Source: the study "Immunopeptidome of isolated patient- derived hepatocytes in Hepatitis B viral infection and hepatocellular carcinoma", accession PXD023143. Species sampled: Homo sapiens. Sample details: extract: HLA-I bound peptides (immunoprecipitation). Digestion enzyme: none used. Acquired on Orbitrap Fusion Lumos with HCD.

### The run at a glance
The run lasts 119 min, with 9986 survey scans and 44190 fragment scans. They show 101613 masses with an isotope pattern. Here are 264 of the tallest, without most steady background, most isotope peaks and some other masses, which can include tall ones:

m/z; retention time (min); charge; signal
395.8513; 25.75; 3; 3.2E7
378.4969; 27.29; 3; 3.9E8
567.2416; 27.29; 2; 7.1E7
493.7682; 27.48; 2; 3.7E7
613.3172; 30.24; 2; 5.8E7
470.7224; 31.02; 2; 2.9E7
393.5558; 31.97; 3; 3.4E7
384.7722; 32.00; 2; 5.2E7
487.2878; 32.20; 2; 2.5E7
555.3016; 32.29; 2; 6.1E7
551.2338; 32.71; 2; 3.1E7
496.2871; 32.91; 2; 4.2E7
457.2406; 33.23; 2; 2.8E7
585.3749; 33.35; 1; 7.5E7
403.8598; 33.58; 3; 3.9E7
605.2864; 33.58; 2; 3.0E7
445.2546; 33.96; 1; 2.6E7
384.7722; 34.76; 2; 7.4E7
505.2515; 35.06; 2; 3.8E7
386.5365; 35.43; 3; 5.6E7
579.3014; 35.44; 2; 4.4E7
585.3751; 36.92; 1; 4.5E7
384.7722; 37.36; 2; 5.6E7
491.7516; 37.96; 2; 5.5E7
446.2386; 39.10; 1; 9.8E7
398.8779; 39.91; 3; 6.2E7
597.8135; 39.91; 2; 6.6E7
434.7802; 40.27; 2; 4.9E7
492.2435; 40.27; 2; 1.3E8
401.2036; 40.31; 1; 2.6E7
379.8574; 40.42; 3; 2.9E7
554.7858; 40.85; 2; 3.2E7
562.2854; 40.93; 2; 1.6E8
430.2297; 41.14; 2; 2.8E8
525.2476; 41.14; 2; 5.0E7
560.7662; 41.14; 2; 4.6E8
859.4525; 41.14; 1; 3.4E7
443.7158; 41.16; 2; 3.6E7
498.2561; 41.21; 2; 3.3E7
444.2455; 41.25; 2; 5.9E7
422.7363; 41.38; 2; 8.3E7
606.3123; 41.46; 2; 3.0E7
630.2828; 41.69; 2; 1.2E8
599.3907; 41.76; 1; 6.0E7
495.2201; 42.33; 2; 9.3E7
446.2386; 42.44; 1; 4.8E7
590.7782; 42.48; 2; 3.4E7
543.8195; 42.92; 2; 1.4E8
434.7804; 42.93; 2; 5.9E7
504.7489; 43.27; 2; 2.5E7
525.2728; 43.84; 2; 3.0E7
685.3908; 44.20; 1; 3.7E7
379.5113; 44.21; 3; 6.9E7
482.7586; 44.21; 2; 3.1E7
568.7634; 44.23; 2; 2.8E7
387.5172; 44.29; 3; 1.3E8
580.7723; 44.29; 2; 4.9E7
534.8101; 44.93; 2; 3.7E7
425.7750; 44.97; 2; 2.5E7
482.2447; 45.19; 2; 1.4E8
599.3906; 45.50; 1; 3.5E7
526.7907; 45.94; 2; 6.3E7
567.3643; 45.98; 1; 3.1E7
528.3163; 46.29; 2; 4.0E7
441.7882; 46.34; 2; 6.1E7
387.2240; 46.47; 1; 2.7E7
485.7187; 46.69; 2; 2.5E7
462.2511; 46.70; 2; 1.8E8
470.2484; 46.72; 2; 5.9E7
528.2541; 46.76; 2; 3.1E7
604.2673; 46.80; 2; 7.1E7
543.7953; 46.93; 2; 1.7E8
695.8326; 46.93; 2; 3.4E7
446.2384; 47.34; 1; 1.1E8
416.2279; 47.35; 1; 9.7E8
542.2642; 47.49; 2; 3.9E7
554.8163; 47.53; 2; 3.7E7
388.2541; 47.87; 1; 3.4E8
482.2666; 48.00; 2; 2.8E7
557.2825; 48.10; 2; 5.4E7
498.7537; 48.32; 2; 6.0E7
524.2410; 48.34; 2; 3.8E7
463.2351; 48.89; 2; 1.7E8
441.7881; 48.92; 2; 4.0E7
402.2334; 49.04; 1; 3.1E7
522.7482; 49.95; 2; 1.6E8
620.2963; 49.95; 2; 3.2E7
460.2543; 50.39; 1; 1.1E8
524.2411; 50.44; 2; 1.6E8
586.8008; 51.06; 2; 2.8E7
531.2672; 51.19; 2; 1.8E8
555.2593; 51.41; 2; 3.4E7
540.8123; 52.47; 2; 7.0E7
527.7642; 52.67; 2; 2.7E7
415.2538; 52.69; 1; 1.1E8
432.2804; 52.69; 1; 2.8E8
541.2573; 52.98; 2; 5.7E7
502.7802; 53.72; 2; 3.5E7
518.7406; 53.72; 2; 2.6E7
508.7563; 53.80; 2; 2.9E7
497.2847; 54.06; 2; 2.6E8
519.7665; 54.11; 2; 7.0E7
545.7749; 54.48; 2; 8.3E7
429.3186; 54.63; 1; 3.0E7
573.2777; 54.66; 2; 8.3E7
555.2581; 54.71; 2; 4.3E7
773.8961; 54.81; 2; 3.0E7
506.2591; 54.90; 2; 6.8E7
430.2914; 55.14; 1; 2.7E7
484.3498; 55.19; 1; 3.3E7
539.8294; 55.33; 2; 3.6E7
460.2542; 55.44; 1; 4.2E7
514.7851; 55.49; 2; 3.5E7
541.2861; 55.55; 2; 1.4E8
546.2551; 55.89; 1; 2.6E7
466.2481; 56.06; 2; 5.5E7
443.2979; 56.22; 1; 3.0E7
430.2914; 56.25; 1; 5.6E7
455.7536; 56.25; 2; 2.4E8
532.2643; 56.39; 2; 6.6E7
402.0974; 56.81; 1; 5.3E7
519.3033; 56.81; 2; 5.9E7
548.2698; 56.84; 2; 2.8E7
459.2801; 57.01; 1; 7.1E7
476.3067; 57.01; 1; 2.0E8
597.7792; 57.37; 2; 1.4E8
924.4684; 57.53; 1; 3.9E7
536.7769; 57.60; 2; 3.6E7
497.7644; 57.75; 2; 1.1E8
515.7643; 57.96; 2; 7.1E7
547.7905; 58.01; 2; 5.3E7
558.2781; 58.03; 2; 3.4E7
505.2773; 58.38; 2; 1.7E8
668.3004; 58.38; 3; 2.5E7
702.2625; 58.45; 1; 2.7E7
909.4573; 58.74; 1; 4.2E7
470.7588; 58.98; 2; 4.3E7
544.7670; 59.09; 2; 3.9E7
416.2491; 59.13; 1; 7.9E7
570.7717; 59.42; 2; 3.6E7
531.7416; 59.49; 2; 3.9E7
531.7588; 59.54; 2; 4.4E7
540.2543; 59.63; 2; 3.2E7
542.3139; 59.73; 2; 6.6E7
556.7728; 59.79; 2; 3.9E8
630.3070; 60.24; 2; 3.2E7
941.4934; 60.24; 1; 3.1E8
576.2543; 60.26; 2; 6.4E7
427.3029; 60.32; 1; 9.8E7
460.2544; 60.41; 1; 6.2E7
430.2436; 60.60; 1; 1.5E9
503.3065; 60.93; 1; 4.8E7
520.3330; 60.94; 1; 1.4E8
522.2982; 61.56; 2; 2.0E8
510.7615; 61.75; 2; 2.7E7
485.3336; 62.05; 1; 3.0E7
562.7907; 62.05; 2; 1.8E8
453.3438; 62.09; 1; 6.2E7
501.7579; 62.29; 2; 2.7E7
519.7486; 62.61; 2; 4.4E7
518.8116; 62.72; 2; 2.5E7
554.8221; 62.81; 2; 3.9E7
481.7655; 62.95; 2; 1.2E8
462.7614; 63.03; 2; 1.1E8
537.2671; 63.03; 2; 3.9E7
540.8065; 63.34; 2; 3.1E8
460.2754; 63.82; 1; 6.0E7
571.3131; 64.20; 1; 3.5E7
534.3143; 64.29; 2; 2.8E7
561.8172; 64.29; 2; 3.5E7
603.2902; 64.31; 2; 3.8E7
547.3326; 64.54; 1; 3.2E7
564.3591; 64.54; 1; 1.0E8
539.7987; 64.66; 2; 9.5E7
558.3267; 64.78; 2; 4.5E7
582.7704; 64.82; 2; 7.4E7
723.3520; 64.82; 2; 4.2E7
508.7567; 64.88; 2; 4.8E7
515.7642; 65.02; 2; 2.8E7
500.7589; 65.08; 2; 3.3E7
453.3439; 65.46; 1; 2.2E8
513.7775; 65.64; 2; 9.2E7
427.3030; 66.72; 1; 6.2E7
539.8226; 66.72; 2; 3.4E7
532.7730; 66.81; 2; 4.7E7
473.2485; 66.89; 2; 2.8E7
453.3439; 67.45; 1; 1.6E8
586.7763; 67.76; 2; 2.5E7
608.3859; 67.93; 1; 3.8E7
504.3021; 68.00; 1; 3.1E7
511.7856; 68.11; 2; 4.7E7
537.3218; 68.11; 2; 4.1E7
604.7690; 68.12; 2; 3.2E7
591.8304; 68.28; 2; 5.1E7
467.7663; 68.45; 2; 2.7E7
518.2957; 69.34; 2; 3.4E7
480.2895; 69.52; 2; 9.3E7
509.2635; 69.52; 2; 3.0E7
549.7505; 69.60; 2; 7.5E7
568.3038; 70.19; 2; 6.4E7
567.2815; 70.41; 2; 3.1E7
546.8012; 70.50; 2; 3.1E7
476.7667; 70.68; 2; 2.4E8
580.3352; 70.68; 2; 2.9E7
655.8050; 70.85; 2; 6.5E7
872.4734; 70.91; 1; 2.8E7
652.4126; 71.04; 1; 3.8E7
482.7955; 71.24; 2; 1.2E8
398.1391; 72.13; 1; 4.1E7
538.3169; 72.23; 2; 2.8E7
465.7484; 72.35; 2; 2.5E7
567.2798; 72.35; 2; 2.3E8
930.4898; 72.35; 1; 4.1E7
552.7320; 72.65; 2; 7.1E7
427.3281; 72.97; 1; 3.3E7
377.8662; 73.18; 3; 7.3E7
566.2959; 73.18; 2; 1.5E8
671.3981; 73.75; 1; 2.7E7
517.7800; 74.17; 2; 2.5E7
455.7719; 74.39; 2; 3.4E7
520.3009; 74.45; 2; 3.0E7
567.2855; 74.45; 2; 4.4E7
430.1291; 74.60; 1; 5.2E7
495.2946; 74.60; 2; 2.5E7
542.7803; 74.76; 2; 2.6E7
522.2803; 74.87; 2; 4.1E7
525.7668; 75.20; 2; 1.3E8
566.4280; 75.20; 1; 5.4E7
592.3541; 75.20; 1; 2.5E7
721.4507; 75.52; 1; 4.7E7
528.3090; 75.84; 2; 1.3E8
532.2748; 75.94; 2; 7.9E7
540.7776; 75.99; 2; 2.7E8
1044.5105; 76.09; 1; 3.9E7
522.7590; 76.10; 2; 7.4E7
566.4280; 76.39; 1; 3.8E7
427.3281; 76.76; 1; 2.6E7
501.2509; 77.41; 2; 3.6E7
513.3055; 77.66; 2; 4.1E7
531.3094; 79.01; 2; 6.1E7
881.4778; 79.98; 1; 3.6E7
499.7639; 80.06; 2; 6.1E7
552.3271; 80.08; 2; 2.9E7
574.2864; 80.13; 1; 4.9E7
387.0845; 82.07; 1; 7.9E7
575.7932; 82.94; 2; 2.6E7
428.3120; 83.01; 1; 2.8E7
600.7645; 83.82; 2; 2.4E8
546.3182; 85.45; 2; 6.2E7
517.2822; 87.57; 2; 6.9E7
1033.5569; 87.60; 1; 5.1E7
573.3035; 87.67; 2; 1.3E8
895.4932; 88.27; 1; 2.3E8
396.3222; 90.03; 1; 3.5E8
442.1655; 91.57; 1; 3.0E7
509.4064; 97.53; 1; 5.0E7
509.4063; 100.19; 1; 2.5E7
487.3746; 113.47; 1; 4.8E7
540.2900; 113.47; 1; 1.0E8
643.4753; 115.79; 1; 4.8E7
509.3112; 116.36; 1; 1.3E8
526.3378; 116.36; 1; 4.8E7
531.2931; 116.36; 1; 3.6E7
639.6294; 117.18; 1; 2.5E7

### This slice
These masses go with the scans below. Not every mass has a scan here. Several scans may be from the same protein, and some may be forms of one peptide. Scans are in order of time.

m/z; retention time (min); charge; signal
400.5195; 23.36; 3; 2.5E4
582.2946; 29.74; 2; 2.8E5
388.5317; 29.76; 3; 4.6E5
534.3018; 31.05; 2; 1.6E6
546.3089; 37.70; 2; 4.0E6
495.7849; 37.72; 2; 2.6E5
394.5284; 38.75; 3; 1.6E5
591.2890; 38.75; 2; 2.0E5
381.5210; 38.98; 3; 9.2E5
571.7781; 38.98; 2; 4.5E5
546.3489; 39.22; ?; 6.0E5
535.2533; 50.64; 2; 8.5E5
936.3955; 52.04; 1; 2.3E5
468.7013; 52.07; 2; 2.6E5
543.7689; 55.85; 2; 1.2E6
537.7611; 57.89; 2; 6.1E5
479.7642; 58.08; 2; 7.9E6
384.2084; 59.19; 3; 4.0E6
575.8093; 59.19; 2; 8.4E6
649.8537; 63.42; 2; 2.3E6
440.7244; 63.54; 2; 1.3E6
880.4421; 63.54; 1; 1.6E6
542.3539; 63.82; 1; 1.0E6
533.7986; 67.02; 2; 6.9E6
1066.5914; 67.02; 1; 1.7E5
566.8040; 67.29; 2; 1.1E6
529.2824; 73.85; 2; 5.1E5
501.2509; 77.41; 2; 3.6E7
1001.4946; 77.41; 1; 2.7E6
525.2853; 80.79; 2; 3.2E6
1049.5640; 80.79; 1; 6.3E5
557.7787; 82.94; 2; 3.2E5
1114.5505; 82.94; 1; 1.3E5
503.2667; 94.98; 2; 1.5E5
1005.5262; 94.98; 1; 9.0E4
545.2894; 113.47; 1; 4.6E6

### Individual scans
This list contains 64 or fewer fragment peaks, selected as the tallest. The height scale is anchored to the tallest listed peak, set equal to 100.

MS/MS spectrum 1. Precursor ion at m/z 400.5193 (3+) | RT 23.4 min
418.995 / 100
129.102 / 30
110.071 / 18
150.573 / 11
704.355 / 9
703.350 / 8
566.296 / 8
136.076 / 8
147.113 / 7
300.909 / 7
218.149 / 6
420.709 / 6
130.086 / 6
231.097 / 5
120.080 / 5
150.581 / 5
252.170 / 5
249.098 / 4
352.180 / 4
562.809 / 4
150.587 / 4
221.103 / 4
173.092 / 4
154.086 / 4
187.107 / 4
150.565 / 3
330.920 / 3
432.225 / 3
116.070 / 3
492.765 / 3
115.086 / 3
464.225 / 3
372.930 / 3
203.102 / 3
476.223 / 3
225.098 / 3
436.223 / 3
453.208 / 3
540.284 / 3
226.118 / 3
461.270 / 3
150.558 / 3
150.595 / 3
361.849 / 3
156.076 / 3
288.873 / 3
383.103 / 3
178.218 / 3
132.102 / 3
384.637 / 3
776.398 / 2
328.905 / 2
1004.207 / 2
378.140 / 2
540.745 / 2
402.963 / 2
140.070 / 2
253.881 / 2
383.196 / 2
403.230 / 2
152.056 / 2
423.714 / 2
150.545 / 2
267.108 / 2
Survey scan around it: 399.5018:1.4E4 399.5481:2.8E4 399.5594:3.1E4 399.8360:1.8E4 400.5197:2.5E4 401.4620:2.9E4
Peak assignments:
y3	453.208
y4	566.296
y5	703.350
y5^2	352.180
y6^2	420.709
b2	231.097
y7-H2O^2	476.223
y8-H2O^2	540.745
a2	203.102
imm H	110.071
imm Y	136.076
Peptide: TEEHHLRDY
Chance of being right: 95%
Protein: Heterogeneous nuclear ribonucleoproteins A2/B1 (HNRNPA2B1, P22626) (or a close relative)

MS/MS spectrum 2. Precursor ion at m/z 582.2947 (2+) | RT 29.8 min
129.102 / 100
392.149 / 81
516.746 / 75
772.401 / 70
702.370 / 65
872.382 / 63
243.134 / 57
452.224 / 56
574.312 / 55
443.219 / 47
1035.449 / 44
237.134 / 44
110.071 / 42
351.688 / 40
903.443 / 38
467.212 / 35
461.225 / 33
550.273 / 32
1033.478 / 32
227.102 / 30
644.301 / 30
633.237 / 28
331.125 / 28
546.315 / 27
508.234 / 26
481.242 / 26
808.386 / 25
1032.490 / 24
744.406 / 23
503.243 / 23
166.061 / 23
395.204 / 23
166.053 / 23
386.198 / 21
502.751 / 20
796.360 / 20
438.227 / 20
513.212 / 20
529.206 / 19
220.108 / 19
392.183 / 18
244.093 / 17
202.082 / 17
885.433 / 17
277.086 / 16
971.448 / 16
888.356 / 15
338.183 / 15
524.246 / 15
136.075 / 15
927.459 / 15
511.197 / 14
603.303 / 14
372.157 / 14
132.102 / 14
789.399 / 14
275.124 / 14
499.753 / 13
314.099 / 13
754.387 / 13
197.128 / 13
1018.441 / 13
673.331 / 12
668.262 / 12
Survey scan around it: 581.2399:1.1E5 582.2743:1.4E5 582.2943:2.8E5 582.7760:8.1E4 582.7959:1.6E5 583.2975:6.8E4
Peak assignments:
y1	132.102
y8	927.459
b2	237.134
b4	461.225
b5	574.312
b6	702.370
b6^2	351.688
b7	789.399
b7^2	395.204
b8	903.443
b8^2	452.224
b9	1032.490
b9^2	516.746
y2-H2O	243.134
y9-NH3^2	524.246
b4-H2O	443.219
b7-H2O^2	386.198
b8-H2O	885.433
b9-NH3^2	508.234
a5	546.315
int. SNE	331.125
int. SHI	338.183
imm H	110.071
Peptide: VHSHIQSNEL
Chance of being right: 99%
Protein: Ferrochelatase, mitochondrial (FECH, P22830)

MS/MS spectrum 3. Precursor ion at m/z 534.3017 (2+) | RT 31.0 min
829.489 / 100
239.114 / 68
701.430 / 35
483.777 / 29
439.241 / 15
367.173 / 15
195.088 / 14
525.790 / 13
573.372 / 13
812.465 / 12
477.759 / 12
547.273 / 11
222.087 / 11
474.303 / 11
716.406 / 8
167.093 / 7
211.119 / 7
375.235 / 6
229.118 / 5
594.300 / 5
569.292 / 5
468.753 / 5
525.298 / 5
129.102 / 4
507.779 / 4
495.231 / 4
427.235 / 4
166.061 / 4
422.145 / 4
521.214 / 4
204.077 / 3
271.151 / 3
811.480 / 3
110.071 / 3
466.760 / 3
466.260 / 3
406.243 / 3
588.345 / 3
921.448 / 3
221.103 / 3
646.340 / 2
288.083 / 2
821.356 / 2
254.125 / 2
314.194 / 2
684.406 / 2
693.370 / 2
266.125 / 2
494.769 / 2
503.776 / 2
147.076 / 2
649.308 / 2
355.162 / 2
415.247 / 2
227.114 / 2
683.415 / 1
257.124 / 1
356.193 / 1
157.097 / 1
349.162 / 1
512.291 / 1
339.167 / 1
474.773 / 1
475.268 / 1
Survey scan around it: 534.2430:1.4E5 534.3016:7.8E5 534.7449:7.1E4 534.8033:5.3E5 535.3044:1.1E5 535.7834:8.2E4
Peak assignments:
y3	375.235
y4	474.303
y5	573.372
y6	701.430
y7	829.489
y7^2	415.247
y8^2	483.777
b2	239.114
b3	367.173
b4	495.231
b5	594.300
b6	693.370
b8^2	468.753
y6-H2O	683.415
y6-NH3	684.406
y7-H2O	811.480
y7-NH3	812.465
y7-H2O^2	406.243
y8-H2O^2	474.773
y8-NH3^2	475.268
b2-H2O	221.103
b3-H2O	349.162
a2	211.119
prec-H2O^2	525.298
prec-NH3^2	525.790
int. QQ	257.124
int. HQ	266.125
int. QQV	356.193
imm H	110.071
Peptide: THQQVVSRI
Chance of being right: 99%
Protein: Na(+)/H(+) exchange regulatory cofactor NHE-RF1 (NHERF1, O14745)

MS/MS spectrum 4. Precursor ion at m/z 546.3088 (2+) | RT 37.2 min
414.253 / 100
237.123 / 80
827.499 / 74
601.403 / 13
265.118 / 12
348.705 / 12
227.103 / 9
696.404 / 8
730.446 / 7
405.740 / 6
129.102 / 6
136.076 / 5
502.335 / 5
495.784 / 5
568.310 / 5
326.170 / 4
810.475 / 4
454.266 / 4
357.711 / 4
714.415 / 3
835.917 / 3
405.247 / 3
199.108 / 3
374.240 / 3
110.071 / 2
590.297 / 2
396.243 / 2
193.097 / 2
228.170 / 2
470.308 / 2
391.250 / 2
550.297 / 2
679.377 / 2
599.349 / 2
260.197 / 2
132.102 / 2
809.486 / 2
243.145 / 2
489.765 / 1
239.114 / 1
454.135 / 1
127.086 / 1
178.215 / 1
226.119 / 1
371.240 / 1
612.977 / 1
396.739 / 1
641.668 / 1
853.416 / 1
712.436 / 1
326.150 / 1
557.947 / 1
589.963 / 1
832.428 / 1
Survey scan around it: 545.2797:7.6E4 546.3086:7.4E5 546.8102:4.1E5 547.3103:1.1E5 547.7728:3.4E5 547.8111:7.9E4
Peak assignments:
y1	132.102
y2	260.197
y3	374.240
y4	502.335
y5	601.403
y6	730.446
y7	827.499
y7^2	414.253
y8^2	495.784
b2	265.118
b7	832.428
y6-H2O	712.436
y7-H2O	809.486
y7-NH3	810.475
y7-H2O^2	405.247
y7-NH3^2	405.740
a2	237.123
int. PE-CO	199.108
int. PE	227.103
int. VK	228.170
int. KN	243.145
int. PEV	326.170
int. KNK	371.240
int. PEVK	454.266
int. VKNK	470.308
int. PEVKN	568.310
int. PEVKNK	696.404
imm Y	136.076
Peptide: TYPEVKNKL
Chance of being right: 99%
Protein: Ras GTPase-activating-like protein IQGAP2 (IQGAP2, Q13576)

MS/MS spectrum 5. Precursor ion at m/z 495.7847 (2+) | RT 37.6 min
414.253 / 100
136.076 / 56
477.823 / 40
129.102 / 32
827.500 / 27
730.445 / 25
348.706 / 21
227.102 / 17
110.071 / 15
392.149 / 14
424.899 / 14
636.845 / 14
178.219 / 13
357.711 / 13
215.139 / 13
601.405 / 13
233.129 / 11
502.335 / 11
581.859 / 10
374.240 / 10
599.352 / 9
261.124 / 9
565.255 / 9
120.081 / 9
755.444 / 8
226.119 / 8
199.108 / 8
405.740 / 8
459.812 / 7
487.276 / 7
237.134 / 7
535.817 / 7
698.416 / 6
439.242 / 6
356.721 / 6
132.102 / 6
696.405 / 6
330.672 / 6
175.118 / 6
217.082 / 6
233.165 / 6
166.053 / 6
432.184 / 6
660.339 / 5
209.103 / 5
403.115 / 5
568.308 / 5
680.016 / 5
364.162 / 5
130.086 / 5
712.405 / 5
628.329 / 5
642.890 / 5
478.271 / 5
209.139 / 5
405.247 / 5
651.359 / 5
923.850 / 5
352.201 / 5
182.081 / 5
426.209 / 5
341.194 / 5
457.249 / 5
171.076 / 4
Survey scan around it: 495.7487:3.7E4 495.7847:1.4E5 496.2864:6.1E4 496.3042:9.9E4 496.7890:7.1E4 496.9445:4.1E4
Compared with scan 4, this peptide measures about 101.05 Da lighter. The peaks in common include that scan's y1, y3, y4, y5, y6, y7 and y7^2.
Peak assignments:
y1	132.102
y3	374.240
y4	502.335
y5	601.405
y6	730.445
y7	827.500
y7^2	414.253
b2	261.124
y6-H2O^2	356.721
y7-H2O^2	405.247
y7-NH3^2	405.740
a2	233.129
prec-NH3^2	487.276
int. PE-CO	199.108
int. PE	227.102
int. PEVKN	568.308
int. PEVKNK	696.405
imm Y	136.076
Peptide: YPEVKNKL
Chance of being right: 99%
Protein: Ras GTPase-activating-like protein IQGAP2 (IQGAP2, Q13576)

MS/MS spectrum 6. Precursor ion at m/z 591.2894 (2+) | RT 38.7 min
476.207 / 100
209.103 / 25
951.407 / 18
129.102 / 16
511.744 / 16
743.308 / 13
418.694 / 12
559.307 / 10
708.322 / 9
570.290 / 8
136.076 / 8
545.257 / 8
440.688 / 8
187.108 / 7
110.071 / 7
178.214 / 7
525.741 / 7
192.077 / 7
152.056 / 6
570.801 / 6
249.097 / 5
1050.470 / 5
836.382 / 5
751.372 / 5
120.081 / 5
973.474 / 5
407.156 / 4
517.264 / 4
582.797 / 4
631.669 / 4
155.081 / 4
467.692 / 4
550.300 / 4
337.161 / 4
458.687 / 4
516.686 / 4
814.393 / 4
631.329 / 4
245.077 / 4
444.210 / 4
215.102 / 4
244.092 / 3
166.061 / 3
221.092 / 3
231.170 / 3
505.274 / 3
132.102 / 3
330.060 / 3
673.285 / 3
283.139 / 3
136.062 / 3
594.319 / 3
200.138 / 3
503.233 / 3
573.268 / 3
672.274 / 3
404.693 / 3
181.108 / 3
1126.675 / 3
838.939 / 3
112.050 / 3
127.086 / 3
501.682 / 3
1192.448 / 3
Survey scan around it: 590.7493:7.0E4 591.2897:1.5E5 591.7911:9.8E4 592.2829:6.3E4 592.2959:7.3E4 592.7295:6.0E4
Peak assignments:
y1	132.102
y2	231.170
y8	973.474
b2	209.103
b5	545.257
b6	708.322
b7	836.382
b7^2	418.694
b8	951.407
b8^2	476.207
b9	1050.470
b9^2	525.741
b8-NH3^2	467.692
a2	181.108
a5	517.264
int. DV-CO	187.108
int. DV	215.102
int. QD	244.092
int. HAQ	337.161
int. YQD	407.156
imm H	110.071
imm Y	136.076
Peptide: AHAQHYQDVL
Chance of being right: 99%
Protein: Ras GTPase-activating-like protein IQGAP2 (IQGAP2, Q13576)

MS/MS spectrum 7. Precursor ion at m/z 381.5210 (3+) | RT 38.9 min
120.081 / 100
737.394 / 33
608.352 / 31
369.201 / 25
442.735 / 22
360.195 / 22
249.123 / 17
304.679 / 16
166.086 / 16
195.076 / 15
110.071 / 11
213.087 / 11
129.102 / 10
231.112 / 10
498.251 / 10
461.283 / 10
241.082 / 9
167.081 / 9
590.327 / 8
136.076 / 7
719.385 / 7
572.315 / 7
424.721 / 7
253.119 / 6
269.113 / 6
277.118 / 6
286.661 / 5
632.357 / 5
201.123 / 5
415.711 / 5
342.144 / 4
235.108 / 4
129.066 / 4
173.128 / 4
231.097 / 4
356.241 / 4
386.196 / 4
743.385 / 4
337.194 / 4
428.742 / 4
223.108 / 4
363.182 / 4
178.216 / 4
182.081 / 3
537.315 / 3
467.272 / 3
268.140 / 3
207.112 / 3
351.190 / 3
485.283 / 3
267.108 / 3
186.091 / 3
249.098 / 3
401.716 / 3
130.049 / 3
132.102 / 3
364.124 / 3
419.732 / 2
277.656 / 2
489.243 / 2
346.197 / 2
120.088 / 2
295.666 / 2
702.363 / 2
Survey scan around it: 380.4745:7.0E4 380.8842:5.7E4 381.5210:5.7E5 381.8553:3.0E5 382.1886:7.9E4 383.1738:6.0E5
Peak assignments:
y1	166.086
y2	253.119
y4	537.315
y5	608.352
y5^2	304.679
y6	737.394
y6^2	369.201
y7^2	442.735
b8^2	489.243
y2-H2O	235.108
y6-H2O	719.385
y6-H2O^2	360.195
y8-H2O^2	498.251
b2-H2O	241.082
a2	231.097
int. EF-CO	249.123
int. EF	277.118
int. ARK	356.241
int. EARK	485.283
imm F	120.081
Peptide: EEFEARKSF
Chance of being right: 99%
Protein: Ras GTPase-activating-like protein IQGAP2 (IQGAP2, Q13576)

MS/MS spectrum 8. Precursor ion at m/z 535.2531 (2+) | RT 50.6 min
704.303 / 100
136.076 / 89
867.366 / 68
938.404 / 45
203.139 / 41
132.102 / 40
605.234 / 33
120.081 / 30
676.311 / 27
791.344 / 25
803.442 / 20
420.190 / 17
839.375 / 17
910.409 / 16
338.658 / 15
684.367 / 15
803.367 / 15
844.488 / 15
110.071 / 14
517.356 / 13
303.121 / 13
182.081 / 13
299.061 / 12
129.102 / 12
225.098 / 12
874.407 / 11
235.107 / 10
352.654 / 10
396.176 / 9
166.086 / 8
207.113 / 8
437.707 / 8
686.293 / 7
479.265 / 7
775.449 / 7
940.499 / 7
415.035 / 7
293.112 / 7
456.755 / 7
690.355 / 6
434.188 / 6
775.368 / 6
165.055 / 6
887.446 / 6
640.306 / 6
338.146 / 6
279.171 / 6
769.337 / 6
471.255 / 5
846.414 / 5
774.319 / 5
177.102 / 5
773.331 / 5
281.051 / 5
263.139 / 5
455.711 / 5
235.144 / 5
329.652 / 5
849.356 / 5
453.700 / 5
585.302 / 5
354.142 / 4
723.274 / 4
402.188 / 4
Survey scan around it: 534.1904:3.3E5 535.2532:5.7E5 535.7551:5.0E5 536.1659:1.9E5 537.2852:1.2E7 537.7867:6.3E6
Peak assignments:
y1	132.102
y2	203.139
b5	605.234
b5^2	303.121
b6	704.303
b6^2	352.654
b7	867.366
b7^2	434.188
b8	938.404
b6-CH4SO	640.306
b6-H2O	686.293
b7-CH4SO	803.367
b7-H2O	849.356
b8-CH4SO	874.407
a6	676.311
a7	839.375
a8	910.409
int. YA-CO	207.113
int. YA	235.107
int. VY-CO	235.144
int. VY	263.139
imm Y	136.076
Peptide: ERDGM(ox)VYAL
Chance of being right: 98%
Protein: Kelch domain-containing protein 8B (KLHDC8B, Q8IXV7)

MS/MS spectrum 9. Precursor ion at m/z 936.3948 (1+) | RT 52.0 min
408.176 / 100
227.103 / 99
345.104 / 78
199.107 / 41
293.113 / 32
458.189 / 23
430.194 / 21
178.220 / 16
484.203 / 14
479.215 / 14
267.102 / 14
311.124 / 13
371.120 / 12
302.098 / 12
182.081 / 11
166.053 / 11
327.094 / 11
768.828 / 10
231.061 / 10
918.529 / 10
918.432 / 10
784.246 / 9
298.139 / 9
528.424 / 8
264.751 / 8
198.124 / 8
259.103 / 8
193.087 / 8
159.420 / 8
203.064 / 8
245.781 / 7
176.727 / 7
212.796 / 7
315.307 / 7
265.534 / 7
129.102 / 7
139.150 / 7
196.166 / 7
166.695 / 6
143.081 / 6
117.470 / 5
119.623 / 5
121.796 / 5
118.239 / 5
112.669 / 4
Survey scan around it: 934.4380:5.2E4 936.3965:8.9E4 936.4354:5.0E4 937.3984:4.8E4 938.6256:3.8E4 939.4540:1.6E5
Peak assignments:
y1	182.081
y2	311.124
y3	408.176
y4	479.215
b2	231.061
b3	345.104
b4	458.189
y2-H2O	293.113
a2	203.064
a4	430.194
int. APE	298.139
Peptide: DDNLAPEY
Chance of being right: 99%
Protein: Ras GTPase-activating-like protein IQGAP2 (IQGAP2, Q13576)

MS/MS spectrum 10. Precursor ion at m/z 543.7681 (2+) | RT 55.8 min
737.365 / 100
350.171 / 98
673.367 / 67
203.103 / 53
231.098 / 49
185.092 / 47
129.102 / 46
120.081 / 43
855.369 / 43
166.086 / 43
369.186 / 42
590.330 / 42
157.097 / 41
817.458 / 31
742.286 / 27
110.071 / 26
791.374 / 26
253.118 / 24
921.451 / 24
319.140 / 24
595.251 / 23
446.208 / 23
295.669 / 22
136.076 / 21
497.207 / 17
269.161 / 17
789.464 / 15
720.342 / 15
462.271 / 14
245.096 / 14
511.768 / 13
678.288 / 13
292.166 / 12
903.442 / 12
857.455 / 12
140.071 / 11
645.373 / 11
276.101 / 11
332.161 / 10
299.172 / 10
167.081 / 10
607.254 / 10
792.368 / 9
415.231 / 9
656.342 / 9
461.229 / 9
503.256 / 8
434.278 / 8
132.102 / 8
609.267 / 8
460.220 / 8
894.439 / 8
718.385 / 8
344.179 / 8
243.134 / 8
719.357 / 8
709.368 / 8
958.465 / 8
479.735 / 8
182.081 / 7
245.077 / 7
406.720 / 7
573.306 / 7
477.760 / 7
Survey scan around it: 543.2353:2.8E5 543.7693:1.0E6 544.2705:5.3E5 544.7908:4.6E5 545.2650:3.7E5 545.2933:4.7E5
Peak assignments:
y1	166.086
y2	253.118
y3	350.171
y4	497.207
b2	292.166
b4	462.271
b5	590.330
b5^2	295.669
b6	737.365
b6^2	369.186
b8	921.451
b8^2	461.229
y5-H2O	607.254
y8-CH4SO	894.439
b3-NH3	332.161
b5-NH3	573.306
b6-CH4SO	673.367
b6-H2O	719.357
b6-NH3	720.342
b8-CH4SO	857.455
b8-H2O	903.442
a4	434.278
a6	709.368
prec-CH4SO^2	511.768
int. PS-CO	157.097
int. PS-H2O	167.081
int. PS	185.092
int. M(ox)P	245.096
int. QM(ox)	276.101
int. GIQ	299.172
int. GIQM(ox)	446.208
imm F	120.081
imm Y	136.076
Peptide: KYGIQM(ox)PSF
Chance of being right: 99%
Protein: Ras GTPase-activating-like protein IQGAP2 (IQGAP2, Q13576)
Likely co-fragmented peptide: TELM(ox)FEHY/2 at m/z 543.23, with y1 182.081, b2 231.098, y2 319.140, b3 344.179, y4 595.251, y5 742.286, y6 855.369

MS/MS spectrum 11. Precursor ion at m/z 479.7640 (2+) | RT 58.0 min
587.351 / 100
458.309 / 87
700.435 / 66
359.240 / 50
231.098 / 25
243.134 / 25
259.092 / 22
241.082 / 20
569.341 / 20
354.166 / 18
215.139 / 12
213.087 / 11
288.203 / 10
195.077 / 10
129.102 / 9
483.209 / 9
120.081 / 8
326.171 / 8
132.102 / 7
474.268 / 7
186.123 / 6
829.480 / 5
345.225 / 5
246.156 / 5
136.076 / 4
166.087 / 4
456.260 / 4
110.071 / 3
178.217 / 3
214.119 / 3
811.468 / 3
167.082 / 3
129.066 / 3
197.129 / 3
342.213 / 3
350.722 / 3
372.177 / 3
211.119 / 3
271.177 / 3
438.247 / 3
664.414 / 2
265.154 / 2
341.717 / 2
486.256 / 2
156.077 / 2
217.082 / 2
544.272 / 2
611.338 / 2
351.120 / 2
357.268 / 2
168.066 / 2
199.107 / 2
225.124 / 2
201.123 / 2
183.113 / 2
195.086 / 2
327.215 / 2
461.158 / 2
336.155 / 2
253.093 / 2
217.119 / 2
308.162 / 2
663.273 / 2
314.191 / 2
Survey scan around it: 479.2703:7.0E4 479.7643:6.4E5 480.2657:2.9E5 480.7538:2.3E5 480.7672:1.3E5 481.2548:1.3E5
Peak assignments:
y1	132.102
y2	288.203
y3	359.240
y4	458.309
y5	587.351
y6	700.435
y6^2	350.722
y7	829.480
b2	259.092
b3	372.177
y2-NH3	271.177
y3-NH3	342.213
y5-H2O	569.341
y6-H2O^2	341.717
y7-H2O	811.468
b2-H2O	241.082
b3-H2O	354.166
b4-H2O	483.209
a2	231.098
int. EL-CO	215.139
int. EL-H2O	225.124
int. EL	243.134
int. VAR	327.215
int. EVAR	456.260
Peptide: EELEVARL
Chance of being right: 99%
Protein: Ras GTPase-activating-like protein IQGAP2 (IQGAP2, Q13576)

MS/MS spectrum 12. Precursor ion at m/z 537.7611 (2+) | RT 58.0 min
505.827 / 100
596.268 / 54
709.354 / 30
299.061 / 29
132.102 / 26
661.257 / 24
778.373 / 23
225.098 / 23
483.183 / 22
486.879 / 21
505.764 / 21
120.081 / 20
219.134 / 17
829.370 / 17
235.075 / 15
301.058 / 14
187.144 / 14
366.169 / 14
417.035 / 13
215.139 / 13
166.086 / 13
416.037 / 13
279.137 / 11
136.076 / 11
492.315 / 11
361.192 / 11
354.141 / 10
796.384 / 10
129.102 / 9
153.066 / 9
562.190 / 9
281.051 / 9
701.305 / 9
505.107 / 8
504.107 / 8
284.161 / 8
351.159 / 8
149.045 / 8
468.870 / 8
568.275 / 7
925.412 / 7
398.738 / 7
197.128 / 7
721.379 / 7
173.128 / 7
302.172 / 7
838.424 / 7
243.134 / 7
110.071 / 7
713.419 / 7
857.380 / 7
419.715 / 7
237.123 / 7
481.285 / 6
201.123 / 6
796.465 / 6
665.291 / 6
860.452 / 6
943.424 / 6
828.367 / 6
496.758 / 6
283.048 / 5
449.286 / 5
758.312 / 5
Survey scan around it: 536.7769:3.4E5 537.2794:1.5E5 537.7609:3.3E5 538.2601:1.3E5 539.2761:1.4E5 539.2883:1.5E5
Peak assignments:
y1	132.102
y2	279.137
y3	366.169
y6	721.379
b2	225.098
b3	354.141
b4	483.183
b5	596.268
b6	709.354
b7	796.384
b8	943.424
y2-CH4SO	215.139
y3-CH4SO	302.172
b7-H2O	778.373
b8-H2O	925.412
a5	568.275
prec-CH4SO^2	505.764
imm H	110.071
Peptide: SHEEILSM(ox)L
Chance of being right: 65%
Could also be: SHEEIISM(ox)L (prob. 30%)
The I/L forms fit the peaks equally well.
Protein: Myosin-10 (MYH10, P35580) (or a close relative)

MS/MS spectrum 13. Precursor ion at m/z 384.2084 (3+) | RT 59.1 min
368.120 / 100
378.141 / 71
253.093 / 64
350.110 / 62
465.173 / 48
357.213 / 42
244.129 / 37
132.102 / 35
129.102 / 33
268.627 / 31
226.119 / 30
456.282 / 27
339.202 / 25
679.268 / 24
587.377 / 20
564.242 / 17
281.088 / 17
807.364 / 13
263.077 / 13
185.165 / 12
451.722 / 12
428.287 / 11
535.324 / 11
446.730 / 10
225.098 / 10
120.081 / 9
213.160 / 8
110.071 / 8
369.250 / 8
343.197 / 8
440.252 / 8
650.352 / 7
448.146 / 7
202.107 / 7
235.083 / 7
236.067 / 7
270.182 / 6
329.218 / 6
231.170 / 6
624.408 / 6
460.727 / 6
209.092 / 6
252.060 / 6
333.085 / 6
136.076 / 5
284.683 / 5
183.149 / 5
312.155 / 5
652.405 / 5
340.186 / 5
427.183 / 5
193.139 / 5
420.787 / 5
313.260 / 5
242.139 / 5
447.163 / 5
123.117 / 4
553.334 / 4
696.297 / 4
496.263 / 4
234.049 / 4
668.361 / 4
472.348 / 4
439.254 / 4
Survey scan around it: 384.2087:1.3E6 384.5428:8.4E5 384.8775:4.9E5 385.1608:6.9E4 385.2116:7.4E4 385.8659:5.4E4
Peak assignments:
y1	132.102
y2	231.170
y4	472.348
y5	587.377
b2	253.093
b3	368.120
b4	465.173
b5	564.242
b6	679.268
b7	807.364
b8^2	460.727
y2-H2O	213.160
b2-H2O	235.083
b3-H2O	350.110
b4-H2O	447.163
b8-H2O^2	451.722
a2	225.098
int. DK	244.129
int. DPV	312.155
int. VDK	343.197
int. DKI	357.213
int. DPVD	427.183
int. PVDK	440.252
int. VDKI	456.282
int. PVDKI	553.334
int. PVDKIV	652.405
imm H	110.071
Peptide: DHDPVDKIVL
Chance of being right: 99%
Protein: Heterogeneous nuclear ribonucleoproteins A2/B1 (HNRNPA2B1, P22626)

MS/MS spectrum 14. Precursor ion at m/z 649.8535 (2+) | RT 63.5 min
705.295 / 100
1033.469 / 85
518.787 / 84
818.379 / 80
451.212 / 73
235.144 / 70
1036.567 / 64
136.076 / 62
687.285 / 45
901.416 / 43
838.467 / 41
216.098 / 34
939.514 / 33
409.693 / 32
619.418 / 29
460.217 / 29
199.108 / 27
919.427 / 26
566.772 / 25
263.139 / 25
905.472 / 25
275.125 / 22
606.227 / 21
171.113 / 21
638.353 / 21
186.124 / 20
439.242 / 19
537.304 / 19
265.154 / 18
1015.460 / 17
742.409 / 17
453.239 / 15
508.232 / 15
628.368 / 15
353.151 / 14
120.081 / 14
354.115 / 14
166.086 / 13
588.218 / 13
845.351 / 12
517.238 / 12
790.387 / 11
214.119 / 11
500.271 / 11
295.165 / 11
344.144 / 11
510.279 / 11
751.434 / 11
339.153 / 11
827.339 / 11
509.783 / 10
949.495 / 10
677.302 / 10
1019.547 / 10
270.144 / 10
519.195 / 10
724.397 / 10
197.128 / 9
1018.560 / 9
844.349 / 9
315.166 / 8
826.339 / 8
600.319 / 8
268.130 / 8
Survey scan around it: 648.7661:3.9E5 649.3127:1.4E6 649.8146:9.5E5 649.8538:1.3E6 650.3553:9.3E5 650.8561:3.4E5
Peak assignments:
y2	295.165
y4	537.304
y5	638.353
y6	751.434
y7	838.467
y8	939.514
y9	1036.567
y9^2	518.787
y10^2	600.319
b2	263.139
y9-H2O	1018.560
y9-NH3	1019.547
y9-H2O^2	509.783
y9-NH3^2	510.279
a2	235.144
int. PTSLT	500.271
int. PTSLTK	628.368
imm Y	136.076
Peptide: VYPTSLTKNYL
Chance of being right: 99%
Protein: UDP-glucuronosyltransferase 2B15 (UGT2B15, P54855)
Likely co-fragmented peptide: HHDESVLTNVF/2 at m/z 649.31, with y1 166.086, y2 265.154, b2 275.125, b4 519.195, b5 606.227, b6 705.295, b7 818.379, b8 919.427, b9 1033.469

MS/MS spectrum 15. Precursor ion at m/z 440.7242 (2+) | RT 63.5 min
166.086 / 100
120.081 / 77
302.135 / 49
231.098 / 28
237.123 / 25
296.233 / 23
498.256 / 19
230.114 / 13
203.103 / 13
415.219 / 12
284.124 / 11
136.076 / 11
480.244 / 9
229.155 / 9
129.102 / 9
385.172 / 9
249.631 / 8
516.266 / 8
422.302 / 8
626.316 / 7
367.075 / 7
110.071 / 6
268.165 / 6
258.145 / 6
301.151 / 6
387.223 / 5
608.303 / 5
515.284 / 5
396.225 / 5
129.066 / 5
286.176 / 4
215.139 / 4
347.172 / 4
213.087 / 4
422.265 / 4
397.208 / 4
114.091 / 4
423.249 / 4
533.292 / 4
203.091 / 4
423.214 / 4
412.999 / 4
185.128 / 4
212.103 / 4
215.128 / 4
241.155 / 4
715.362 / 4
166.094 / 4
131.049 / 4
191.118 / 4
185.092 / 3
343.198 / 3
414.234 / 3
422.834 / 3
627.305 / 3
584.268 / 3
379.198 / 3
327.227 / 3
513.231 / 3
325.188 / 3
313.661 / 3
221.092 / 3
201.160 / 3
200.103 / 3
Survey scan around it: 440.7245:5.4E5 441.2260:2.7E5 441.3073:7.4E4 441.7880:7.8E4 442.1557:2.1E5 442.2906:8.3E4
Peak assignments:
y1	166.086
y2	237.123
b2	231.098
b3	302.135
b4	415.219
b5	516.266
b7	715.362
y3-H2O	347.172
b2-H2O	213.087
b3-H2O	284.124
b4-H2O	397.208
b5-H2O	498.256
b6-H2O	626.316
a2	203.103
a4	387.223
int. AL	185.128
int. QA	200.103
int. TQ-H2O	212.103
int. LT	215.139
int. TQ	230.114
int. ALT-H2O	268.165
int. ALT	286.176
int. TQA	301.151
int. LTQ-H2O	325.188
int. LTQ	343.198
int. ALTQ	414.234
imm F	120.081
Peptide: TEALTQAF
Chance of being right: 99%
Protein: RuvB-like 2 (RUVBL2, Q9Y230)

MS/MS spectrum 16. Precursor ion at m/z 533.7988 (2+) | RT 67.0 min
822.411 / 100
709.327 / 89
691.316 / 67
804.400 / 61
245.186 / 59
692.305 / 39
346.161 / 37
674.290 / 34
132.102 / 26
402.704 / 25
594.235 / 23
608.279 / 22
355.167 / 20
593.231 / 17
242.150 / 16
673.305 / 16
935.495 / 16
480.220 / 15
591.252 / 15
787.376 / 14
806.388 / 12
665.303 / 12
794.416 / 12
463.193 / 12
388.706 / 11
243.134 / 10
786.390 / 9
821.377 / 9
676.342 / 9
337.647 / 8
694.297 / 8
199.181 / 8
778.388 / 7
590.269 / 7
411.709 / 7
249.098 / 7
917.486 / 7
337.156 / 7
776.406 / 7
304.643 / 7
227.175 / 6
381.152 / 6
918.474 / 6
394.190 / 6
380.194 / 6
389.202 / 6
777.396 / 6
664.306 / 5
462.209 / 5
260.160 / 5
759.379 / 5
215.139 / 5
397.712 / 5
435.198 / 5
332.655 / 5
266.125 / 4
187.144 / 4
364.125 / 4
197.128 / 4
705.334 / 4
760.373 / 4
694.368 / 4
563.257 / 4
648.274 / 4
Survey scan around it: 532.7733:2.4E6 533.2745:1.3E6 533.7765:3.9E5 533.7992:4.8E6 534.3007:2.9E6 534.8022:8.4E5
Peak assignments:
y1	132.102
y2	245.186
b2	266.125
b3	381.152
b4	480.220
b5	608.279
b5^2	304.643
b6	709.327
b6^2	355.167
b7	822.411
b7^2	411.709
b8	935.495
y2-H2O	227.175
b2-NH3	249.098
b3-NH3	364.125
b4-H2O	462.209
b4-NH3	463.193
b5-H2O	590.269
b5-NH3	591.252
b6-H2O	691.316
b6-NH3	692.305
b6-H2O^2	346.161
b7-H2O	804.400
b7-H2O^2	402.704
b8-H2O	917.486
b8-NH3	918.474
a7	794.416
int. TL-CO	187.144
int. TL-H2O	197.128
int. TL	215.139
Peptide: QHDVQTLLL
Chance of being right: 99%
Protein: Sterile alpha motif domain-containing protein 9-like (SAMD9L, Q8IVG5)

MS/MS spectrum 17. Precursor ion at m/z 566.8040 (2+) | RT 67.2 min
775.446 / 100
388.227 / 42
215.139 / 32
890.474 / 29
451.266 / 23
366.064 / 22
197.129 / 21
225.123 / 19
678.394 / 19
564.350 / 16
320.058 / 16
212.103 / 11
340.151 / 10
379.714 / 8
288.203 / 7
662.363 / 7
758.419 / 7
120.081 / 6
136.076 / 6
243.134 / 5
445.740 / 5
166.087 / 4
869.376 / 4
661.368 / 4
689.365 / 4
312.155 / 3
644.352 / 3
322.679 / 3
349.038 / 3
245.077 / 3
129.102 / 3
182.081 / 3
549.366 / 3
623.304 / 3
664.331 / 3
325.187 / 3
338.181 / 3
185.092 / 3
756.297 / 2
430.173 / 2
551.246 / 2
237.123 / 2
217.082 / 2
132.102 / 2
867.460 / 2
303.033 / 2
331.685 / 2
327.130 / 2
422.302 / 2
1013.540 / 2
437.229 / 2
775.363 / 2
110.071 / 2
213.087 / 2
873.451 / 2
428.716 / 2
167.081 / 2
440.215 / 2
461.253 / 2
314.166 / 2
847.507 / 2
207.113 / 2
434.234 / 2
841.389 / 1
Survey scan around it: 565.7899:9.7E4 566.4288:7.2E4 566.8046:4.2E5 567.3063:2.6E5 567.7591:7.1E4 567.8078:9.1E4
Peak assignments:
y1	132.102
y2	288.203
y3	451.266
y4	564.350
y5	678.394
y6	775.446
y6^2	388.227
y7	890.474
y7^2	445.740
b2	243.134
y5-NH3	661.368
y6-NH3	758.419
y6-NH3^2	379.714
y7-NH3	873.451
y7-NH3^2	437.229
b2-H2O	225.123
b3-H2O	340.151
b5-H2O	551.246
b6-H2O	664.331
a2	215.139
int. DP-CO	185.092
int. PN	212.103
int. DP	213.087
int. PNL	325.187
int. DPN	327.130
int. LDPN	440.215
int. PNLYR	644.352
imm Y	136.076
Peptide: ELDPNLYRI
Chance of being right: 99%
Protein: Myosin-10 (MYH10, P35580) (or a close relative)

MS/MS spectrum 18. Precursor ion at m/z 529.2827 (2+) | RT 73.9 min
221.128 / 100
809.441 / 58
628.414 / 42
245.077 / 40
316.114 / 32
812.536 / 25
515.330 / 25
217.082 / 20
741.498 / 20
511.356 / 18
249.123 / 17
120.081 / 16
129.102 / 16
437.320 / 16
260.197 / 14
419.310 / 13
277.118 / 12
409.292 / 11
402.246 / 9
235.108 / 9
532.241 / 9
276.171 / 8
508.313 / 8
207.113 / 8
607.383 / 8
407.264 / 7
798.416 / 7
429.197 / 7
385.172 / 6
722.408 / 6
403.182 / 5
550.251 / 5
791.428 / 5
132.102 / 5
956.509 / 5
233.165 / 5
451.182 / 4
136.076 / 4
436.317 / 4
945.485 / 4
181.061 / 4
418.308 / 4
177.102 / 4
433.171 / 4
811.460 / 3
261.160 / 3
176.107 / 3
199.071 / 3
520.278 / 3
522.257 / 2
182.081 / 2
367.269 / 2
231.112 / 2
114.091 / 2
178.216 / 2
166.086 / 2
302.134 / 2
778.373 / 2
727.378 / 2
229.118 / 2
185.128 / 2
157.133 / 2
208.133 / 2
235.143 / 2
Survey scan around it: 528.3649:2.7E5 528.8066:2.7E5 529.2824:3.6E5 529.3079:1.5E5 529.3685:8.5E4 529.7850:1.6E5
Peak assignments:
y1	132.102
y2	260.197
y3	407.264
y4	508.313
y5	607.383
y6	722.408
y7	809.441
y8	956.509
b2	249.123
b4	451.182
b5	550.251
y1-H2O	114.091
y7-H2O	791.428
b2-H2O	231.112
b4-H2O	433.171
b5-H2O	532.241
a2	221.128
a5	522.257
prec-H2O^2	520.278
int. SDV	302.134
int. SDVT	403.182
imm F	120.081
Peptide: TFSDVTFKL
Chance of being right: 99%
Protein: Rho-related BTB domain-containing protein 1 (RHOBTB1, O94844)

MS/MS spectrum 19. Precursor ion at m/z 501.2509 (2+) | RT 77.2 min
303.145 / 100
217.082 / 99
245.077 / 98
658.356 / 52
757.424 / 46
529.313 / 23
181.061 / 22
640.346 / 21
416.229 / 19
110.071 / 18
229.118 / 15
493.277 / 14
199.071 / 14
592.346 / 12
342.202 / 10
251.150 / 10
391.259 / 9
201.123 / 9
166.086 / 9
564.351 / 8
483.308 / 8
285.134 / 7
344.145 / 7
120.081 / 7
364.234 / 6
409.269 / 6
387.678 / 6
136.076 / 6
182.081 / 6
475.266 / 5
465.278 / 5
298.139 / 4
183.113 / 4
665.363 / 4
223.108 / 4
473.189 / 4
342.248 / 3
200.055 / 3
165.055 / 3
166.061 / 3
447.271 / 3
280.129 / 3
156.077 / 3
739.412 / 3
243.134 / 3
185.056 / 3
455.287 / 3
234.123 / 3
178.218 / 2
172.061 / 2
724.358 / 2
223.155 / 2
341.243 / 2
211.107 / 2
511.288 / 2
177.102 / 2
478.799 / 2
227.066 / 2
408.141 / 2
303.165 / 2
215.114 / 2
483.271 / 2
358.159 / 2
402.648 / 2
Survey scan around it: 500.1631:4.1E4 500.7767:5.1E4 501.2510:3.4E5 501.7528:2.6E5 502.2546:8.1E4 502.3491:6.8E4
Peak assignments:
y1	166.086
y2	303.145
y3	416.229
y4	529.313
y5	658.356
y6	757.424
b2	245.077
b3	344.145
b4	473.189
y2-H2O	285.134
y5-H2O	640.346
y6-H2O	739.412
b2-H2O	227.066
a2	217.082
int. EV-CO	201.123
int. EV-H2O	211.107
int. IH-CO	223.155
int. EV	229.118
int. EL	243.134
int. IH	251.150
int. VEL	342.202
int. EVE	358.159
int. LIH	364.234
int. VELI	455.287
int. ELIH	493.277
imm H	110.071
imm F	120.081
Peptide: DEVELIHF
Chance of being right: 99%
Protein: FACT complex subunit SPT16 (SUPT16H, Q9Y5B9)

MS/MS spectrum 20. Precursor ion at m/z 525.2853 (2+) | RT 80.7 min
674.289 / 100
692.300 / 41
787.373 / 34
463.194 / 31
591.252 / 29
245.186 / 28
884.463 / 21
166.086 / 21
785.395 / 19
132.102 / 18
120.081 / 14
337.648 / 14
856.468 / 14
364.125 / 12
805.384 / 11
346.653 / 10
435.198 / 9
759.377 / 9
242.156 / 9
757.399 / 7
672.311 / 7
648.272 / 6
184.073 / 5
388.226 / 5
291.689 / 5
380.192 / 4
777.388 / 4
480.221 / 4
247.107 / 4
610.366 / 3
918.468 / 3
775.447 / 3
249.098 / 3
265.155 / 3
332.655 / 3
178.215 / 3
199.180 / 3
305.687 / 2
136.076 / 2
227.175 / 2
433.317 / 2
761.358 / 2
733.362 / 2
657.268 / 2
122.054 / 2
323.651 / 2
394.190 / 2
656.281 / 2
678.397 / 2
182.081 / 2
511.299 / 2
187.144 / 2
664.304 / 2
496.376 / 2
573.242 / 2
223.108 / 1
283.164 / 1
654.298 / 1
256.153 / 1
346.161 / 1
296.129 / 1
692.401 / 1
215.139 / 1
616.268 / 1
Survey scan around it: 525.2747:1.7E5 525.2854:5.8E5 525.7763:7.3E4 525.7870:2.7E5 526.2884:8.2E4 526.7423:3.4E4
Relative to scan 16, this peptide measures about 17.03 Da lighter. The peaks in common include scan 16's y1 and y2. Moved by the same mass, divided by the ion's charge: scan 16's b2 to 249.098, b3 to 364.125, b4 to 463.194, b5 to 591.252, b5^2 to 296.129.
Peak assignments:
y1	132.102
y2	245.186
b2	249.098
b3	364.125
b4	463.194
b5	591.252
b5^2	296.129
b6	692.300
b6^2	346.653
b7	805.384
b8	918.468
y2-H2O	227.175
b5-H2O	573.242
b6-H2O	674.289
b6-H2O^2	337.648
b7-H2O	787.373
b7-H2O^2	394.190
a4	435.198
a6	664.304
a7	777.388
int. TL-CO	187.144
int. TL	215.139
int. HDVQ	480.221
Peptide: (pyro)-QHDVQTLLL
Chance of being right: 99%
Protein: Sterile alpha motif domain-containing protein 9-like (SAMD9L, Q8IVG5)

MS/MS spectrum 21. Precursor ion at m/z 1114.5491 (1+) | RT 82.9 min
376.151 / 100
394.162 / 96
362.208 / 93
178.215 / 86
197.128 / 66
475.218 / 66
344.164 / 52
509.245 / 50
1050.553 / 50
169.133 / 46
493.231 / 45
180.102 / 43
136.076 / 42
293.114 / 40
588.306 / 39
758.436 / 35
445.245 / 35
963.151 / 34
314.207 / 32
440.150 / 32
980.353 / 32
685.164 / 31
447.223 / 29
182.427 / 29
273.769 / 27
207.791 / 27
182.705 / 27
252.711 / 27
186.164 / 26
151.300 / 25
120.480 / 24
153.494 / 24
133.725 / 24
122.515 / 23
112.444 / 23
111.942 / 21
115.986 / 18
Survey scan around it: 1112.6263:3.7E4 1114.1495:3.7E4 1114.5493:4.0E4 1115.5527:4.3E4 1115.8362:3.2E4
Peak assignments:
y3	362.208
y4	509.245
b2	293.114
b3	394.162
b4	493.231
y4-CH4SO	445.245
b4-H2O	475.218
b5-H2O	588.306
prec-CH4SO	1050.553
int. TVI	314.207
int. M(ox)PV	344.164
imm Y	136.076
Peptide: YETVIM(ox)PVF
Chance of being right: 99%
Protein: FACT complex subunit SPT16 (SUPT16H, Q9Y5B9)

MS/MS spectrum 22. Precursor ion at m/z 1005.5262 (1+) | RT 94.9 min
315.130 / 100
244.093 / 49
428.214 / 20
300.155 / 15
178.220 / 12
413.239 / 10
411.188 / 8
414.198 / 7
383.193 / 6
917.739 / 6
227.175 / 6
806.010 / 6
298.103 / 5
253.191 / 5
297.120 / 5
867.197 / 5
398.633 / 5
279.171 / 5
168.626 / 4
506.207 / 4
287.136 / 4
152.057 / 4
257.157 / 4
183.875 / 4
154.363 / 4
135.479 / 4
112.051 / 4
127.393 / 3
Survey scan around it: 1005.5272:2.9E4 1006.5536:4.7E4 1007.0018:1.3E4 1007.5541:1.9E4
Peak assignments:
y2	279.171
b2	244.093
b3	315.130
b4	428.214
b4-NH3	411.188
a3	287.136
int. LL	227.175
int. LGE	300.155
int. LLGE	413.239
Peptide: NEALLGELF
Chance of being right: 99%
Protein: HAUS augmin-like complex subunit 7 (HAUS7, Q99871)

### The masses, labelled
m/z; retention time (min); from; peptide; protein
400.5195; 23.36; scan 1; TEEHHLRDY; HNRNPA2B1 (or a close relative)
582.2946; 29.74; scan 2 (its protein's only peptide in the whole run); VHSHIQSNEL; FECH (rests on one peptide)
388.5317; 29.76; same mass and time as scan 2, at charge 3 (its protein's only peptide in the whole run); VHSHIQSNEL; FECH (rests on one peptide)
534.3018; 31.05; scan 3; THQQVVSRI; NHERF1
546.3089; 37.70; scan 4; TYPEVKNKL; IQGAP2
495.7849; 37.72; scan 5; YPEVKNKL; IQGAP2
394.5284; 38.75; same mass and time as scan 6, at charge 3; AHAQHYQDVL; IQGAP2
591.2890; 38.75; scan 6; AHAQHYQDVL; IQGAP2
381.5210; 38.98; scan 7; EEFEARKSF; IQGAP2
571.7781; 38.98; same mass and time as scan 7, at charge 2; EEFEARKSF; IQGAP2
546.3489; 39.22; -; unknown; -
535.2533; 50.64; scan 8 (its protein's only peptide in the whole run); ERDGM(ox)VYAL; KLHDC8B (rests on one peptide)
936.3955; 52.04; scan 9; DDNLAPEY; IQGAP2
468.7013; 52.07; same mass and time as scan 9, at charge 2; DDNLAPEY; IQGAP2
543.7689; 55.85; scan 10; KYGIQM(ox)PSF; IQGAP2
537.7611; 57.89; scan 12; SHEEILSM(ox)L (I or L uncertain); MYH10 (or a close relative)
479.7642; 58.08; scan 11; EELEVARL; IQGAP2
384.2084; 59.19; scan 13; DHDPVDKIVL; HNRNPA2B1
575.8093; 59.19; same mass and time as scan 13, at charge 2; DHDPVDKIVL; HNRNPA2B1
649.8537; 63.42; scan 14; VYPTSLTKNYL; UGT2B15
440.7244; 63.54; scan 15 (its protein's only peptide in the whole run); TEALTQAF; RUVBL2 (rests on one peptide)
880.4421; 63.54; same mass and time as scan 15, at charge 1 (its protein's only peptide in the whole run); TEALTQAF; RUVBL2 (rests on one peptide)
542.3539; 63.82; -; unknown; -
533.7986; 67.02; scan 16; QHDVQTLLL; SAMD9L
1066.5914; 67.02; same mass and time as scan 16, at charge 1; QHDVQTLLL; SAMD9L
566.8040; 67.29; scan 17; ELDPNLYRI; MYH10 (or a close relative)
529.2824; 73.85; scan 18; TFSDVTFKL; RHOBTB1
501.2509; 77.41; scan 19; DEVELIHF; SUPT16H
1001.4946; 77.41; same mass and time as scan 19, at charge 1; DEVELIHF; SUPT16H
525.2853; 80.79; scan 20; (pyro)-QHDVQTLLL; SAMD9L
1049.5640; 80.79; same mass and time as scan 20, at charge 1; (pyro)-QHDVQTLLL; SAMD9L
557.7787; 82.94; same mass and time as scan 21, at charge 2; YETVIM(ox)PVF; SUPT16H
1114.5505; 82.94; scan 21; YETVIM(ox)PVF; SUPT16H
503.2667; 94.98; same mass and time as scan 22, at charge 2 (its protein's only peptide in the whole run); NEALLGELF; HAUS7 (rests on one peptide)
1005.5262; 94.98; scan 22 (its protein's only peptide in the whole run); NEALLGELF; HAUS7 (rests on one peptide)
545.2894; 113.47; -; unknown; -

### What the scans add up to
- Scans 1 and 13: 2 peptides of Heterogeneous nuclear ribonucleoproteins A2/B1 (HNRNPA2B1, P22626). These scans cover residues 123-131 and 162-171 of its 353 residues. 1 of the peptides could also come from a close relative.
- Scans 4, 5, 6, 7, 9, 10 and 11: 7 peptides of Ras GTPase-activating-like protein IQGAP2 (IQGAP2, Q13576). These scans cover residues 188-196, 248-255, 489-498, 678-686, 800-807 and 1036-1044 of its 1575 residues.
- Scans 12 and 17: 2 peptides of Myosin-10 (MYH10, P35580). These scans cover residues 339-347 and 755-763 of its 1976 residues. Each could also come from a close relative.
- Scans 19 and 21: 2 peptides of FACT complex subunit SPT16 (SUPT16H, Q9Y5B9). These scans cover residues 535-543 and 838-845 of its 1047 residues.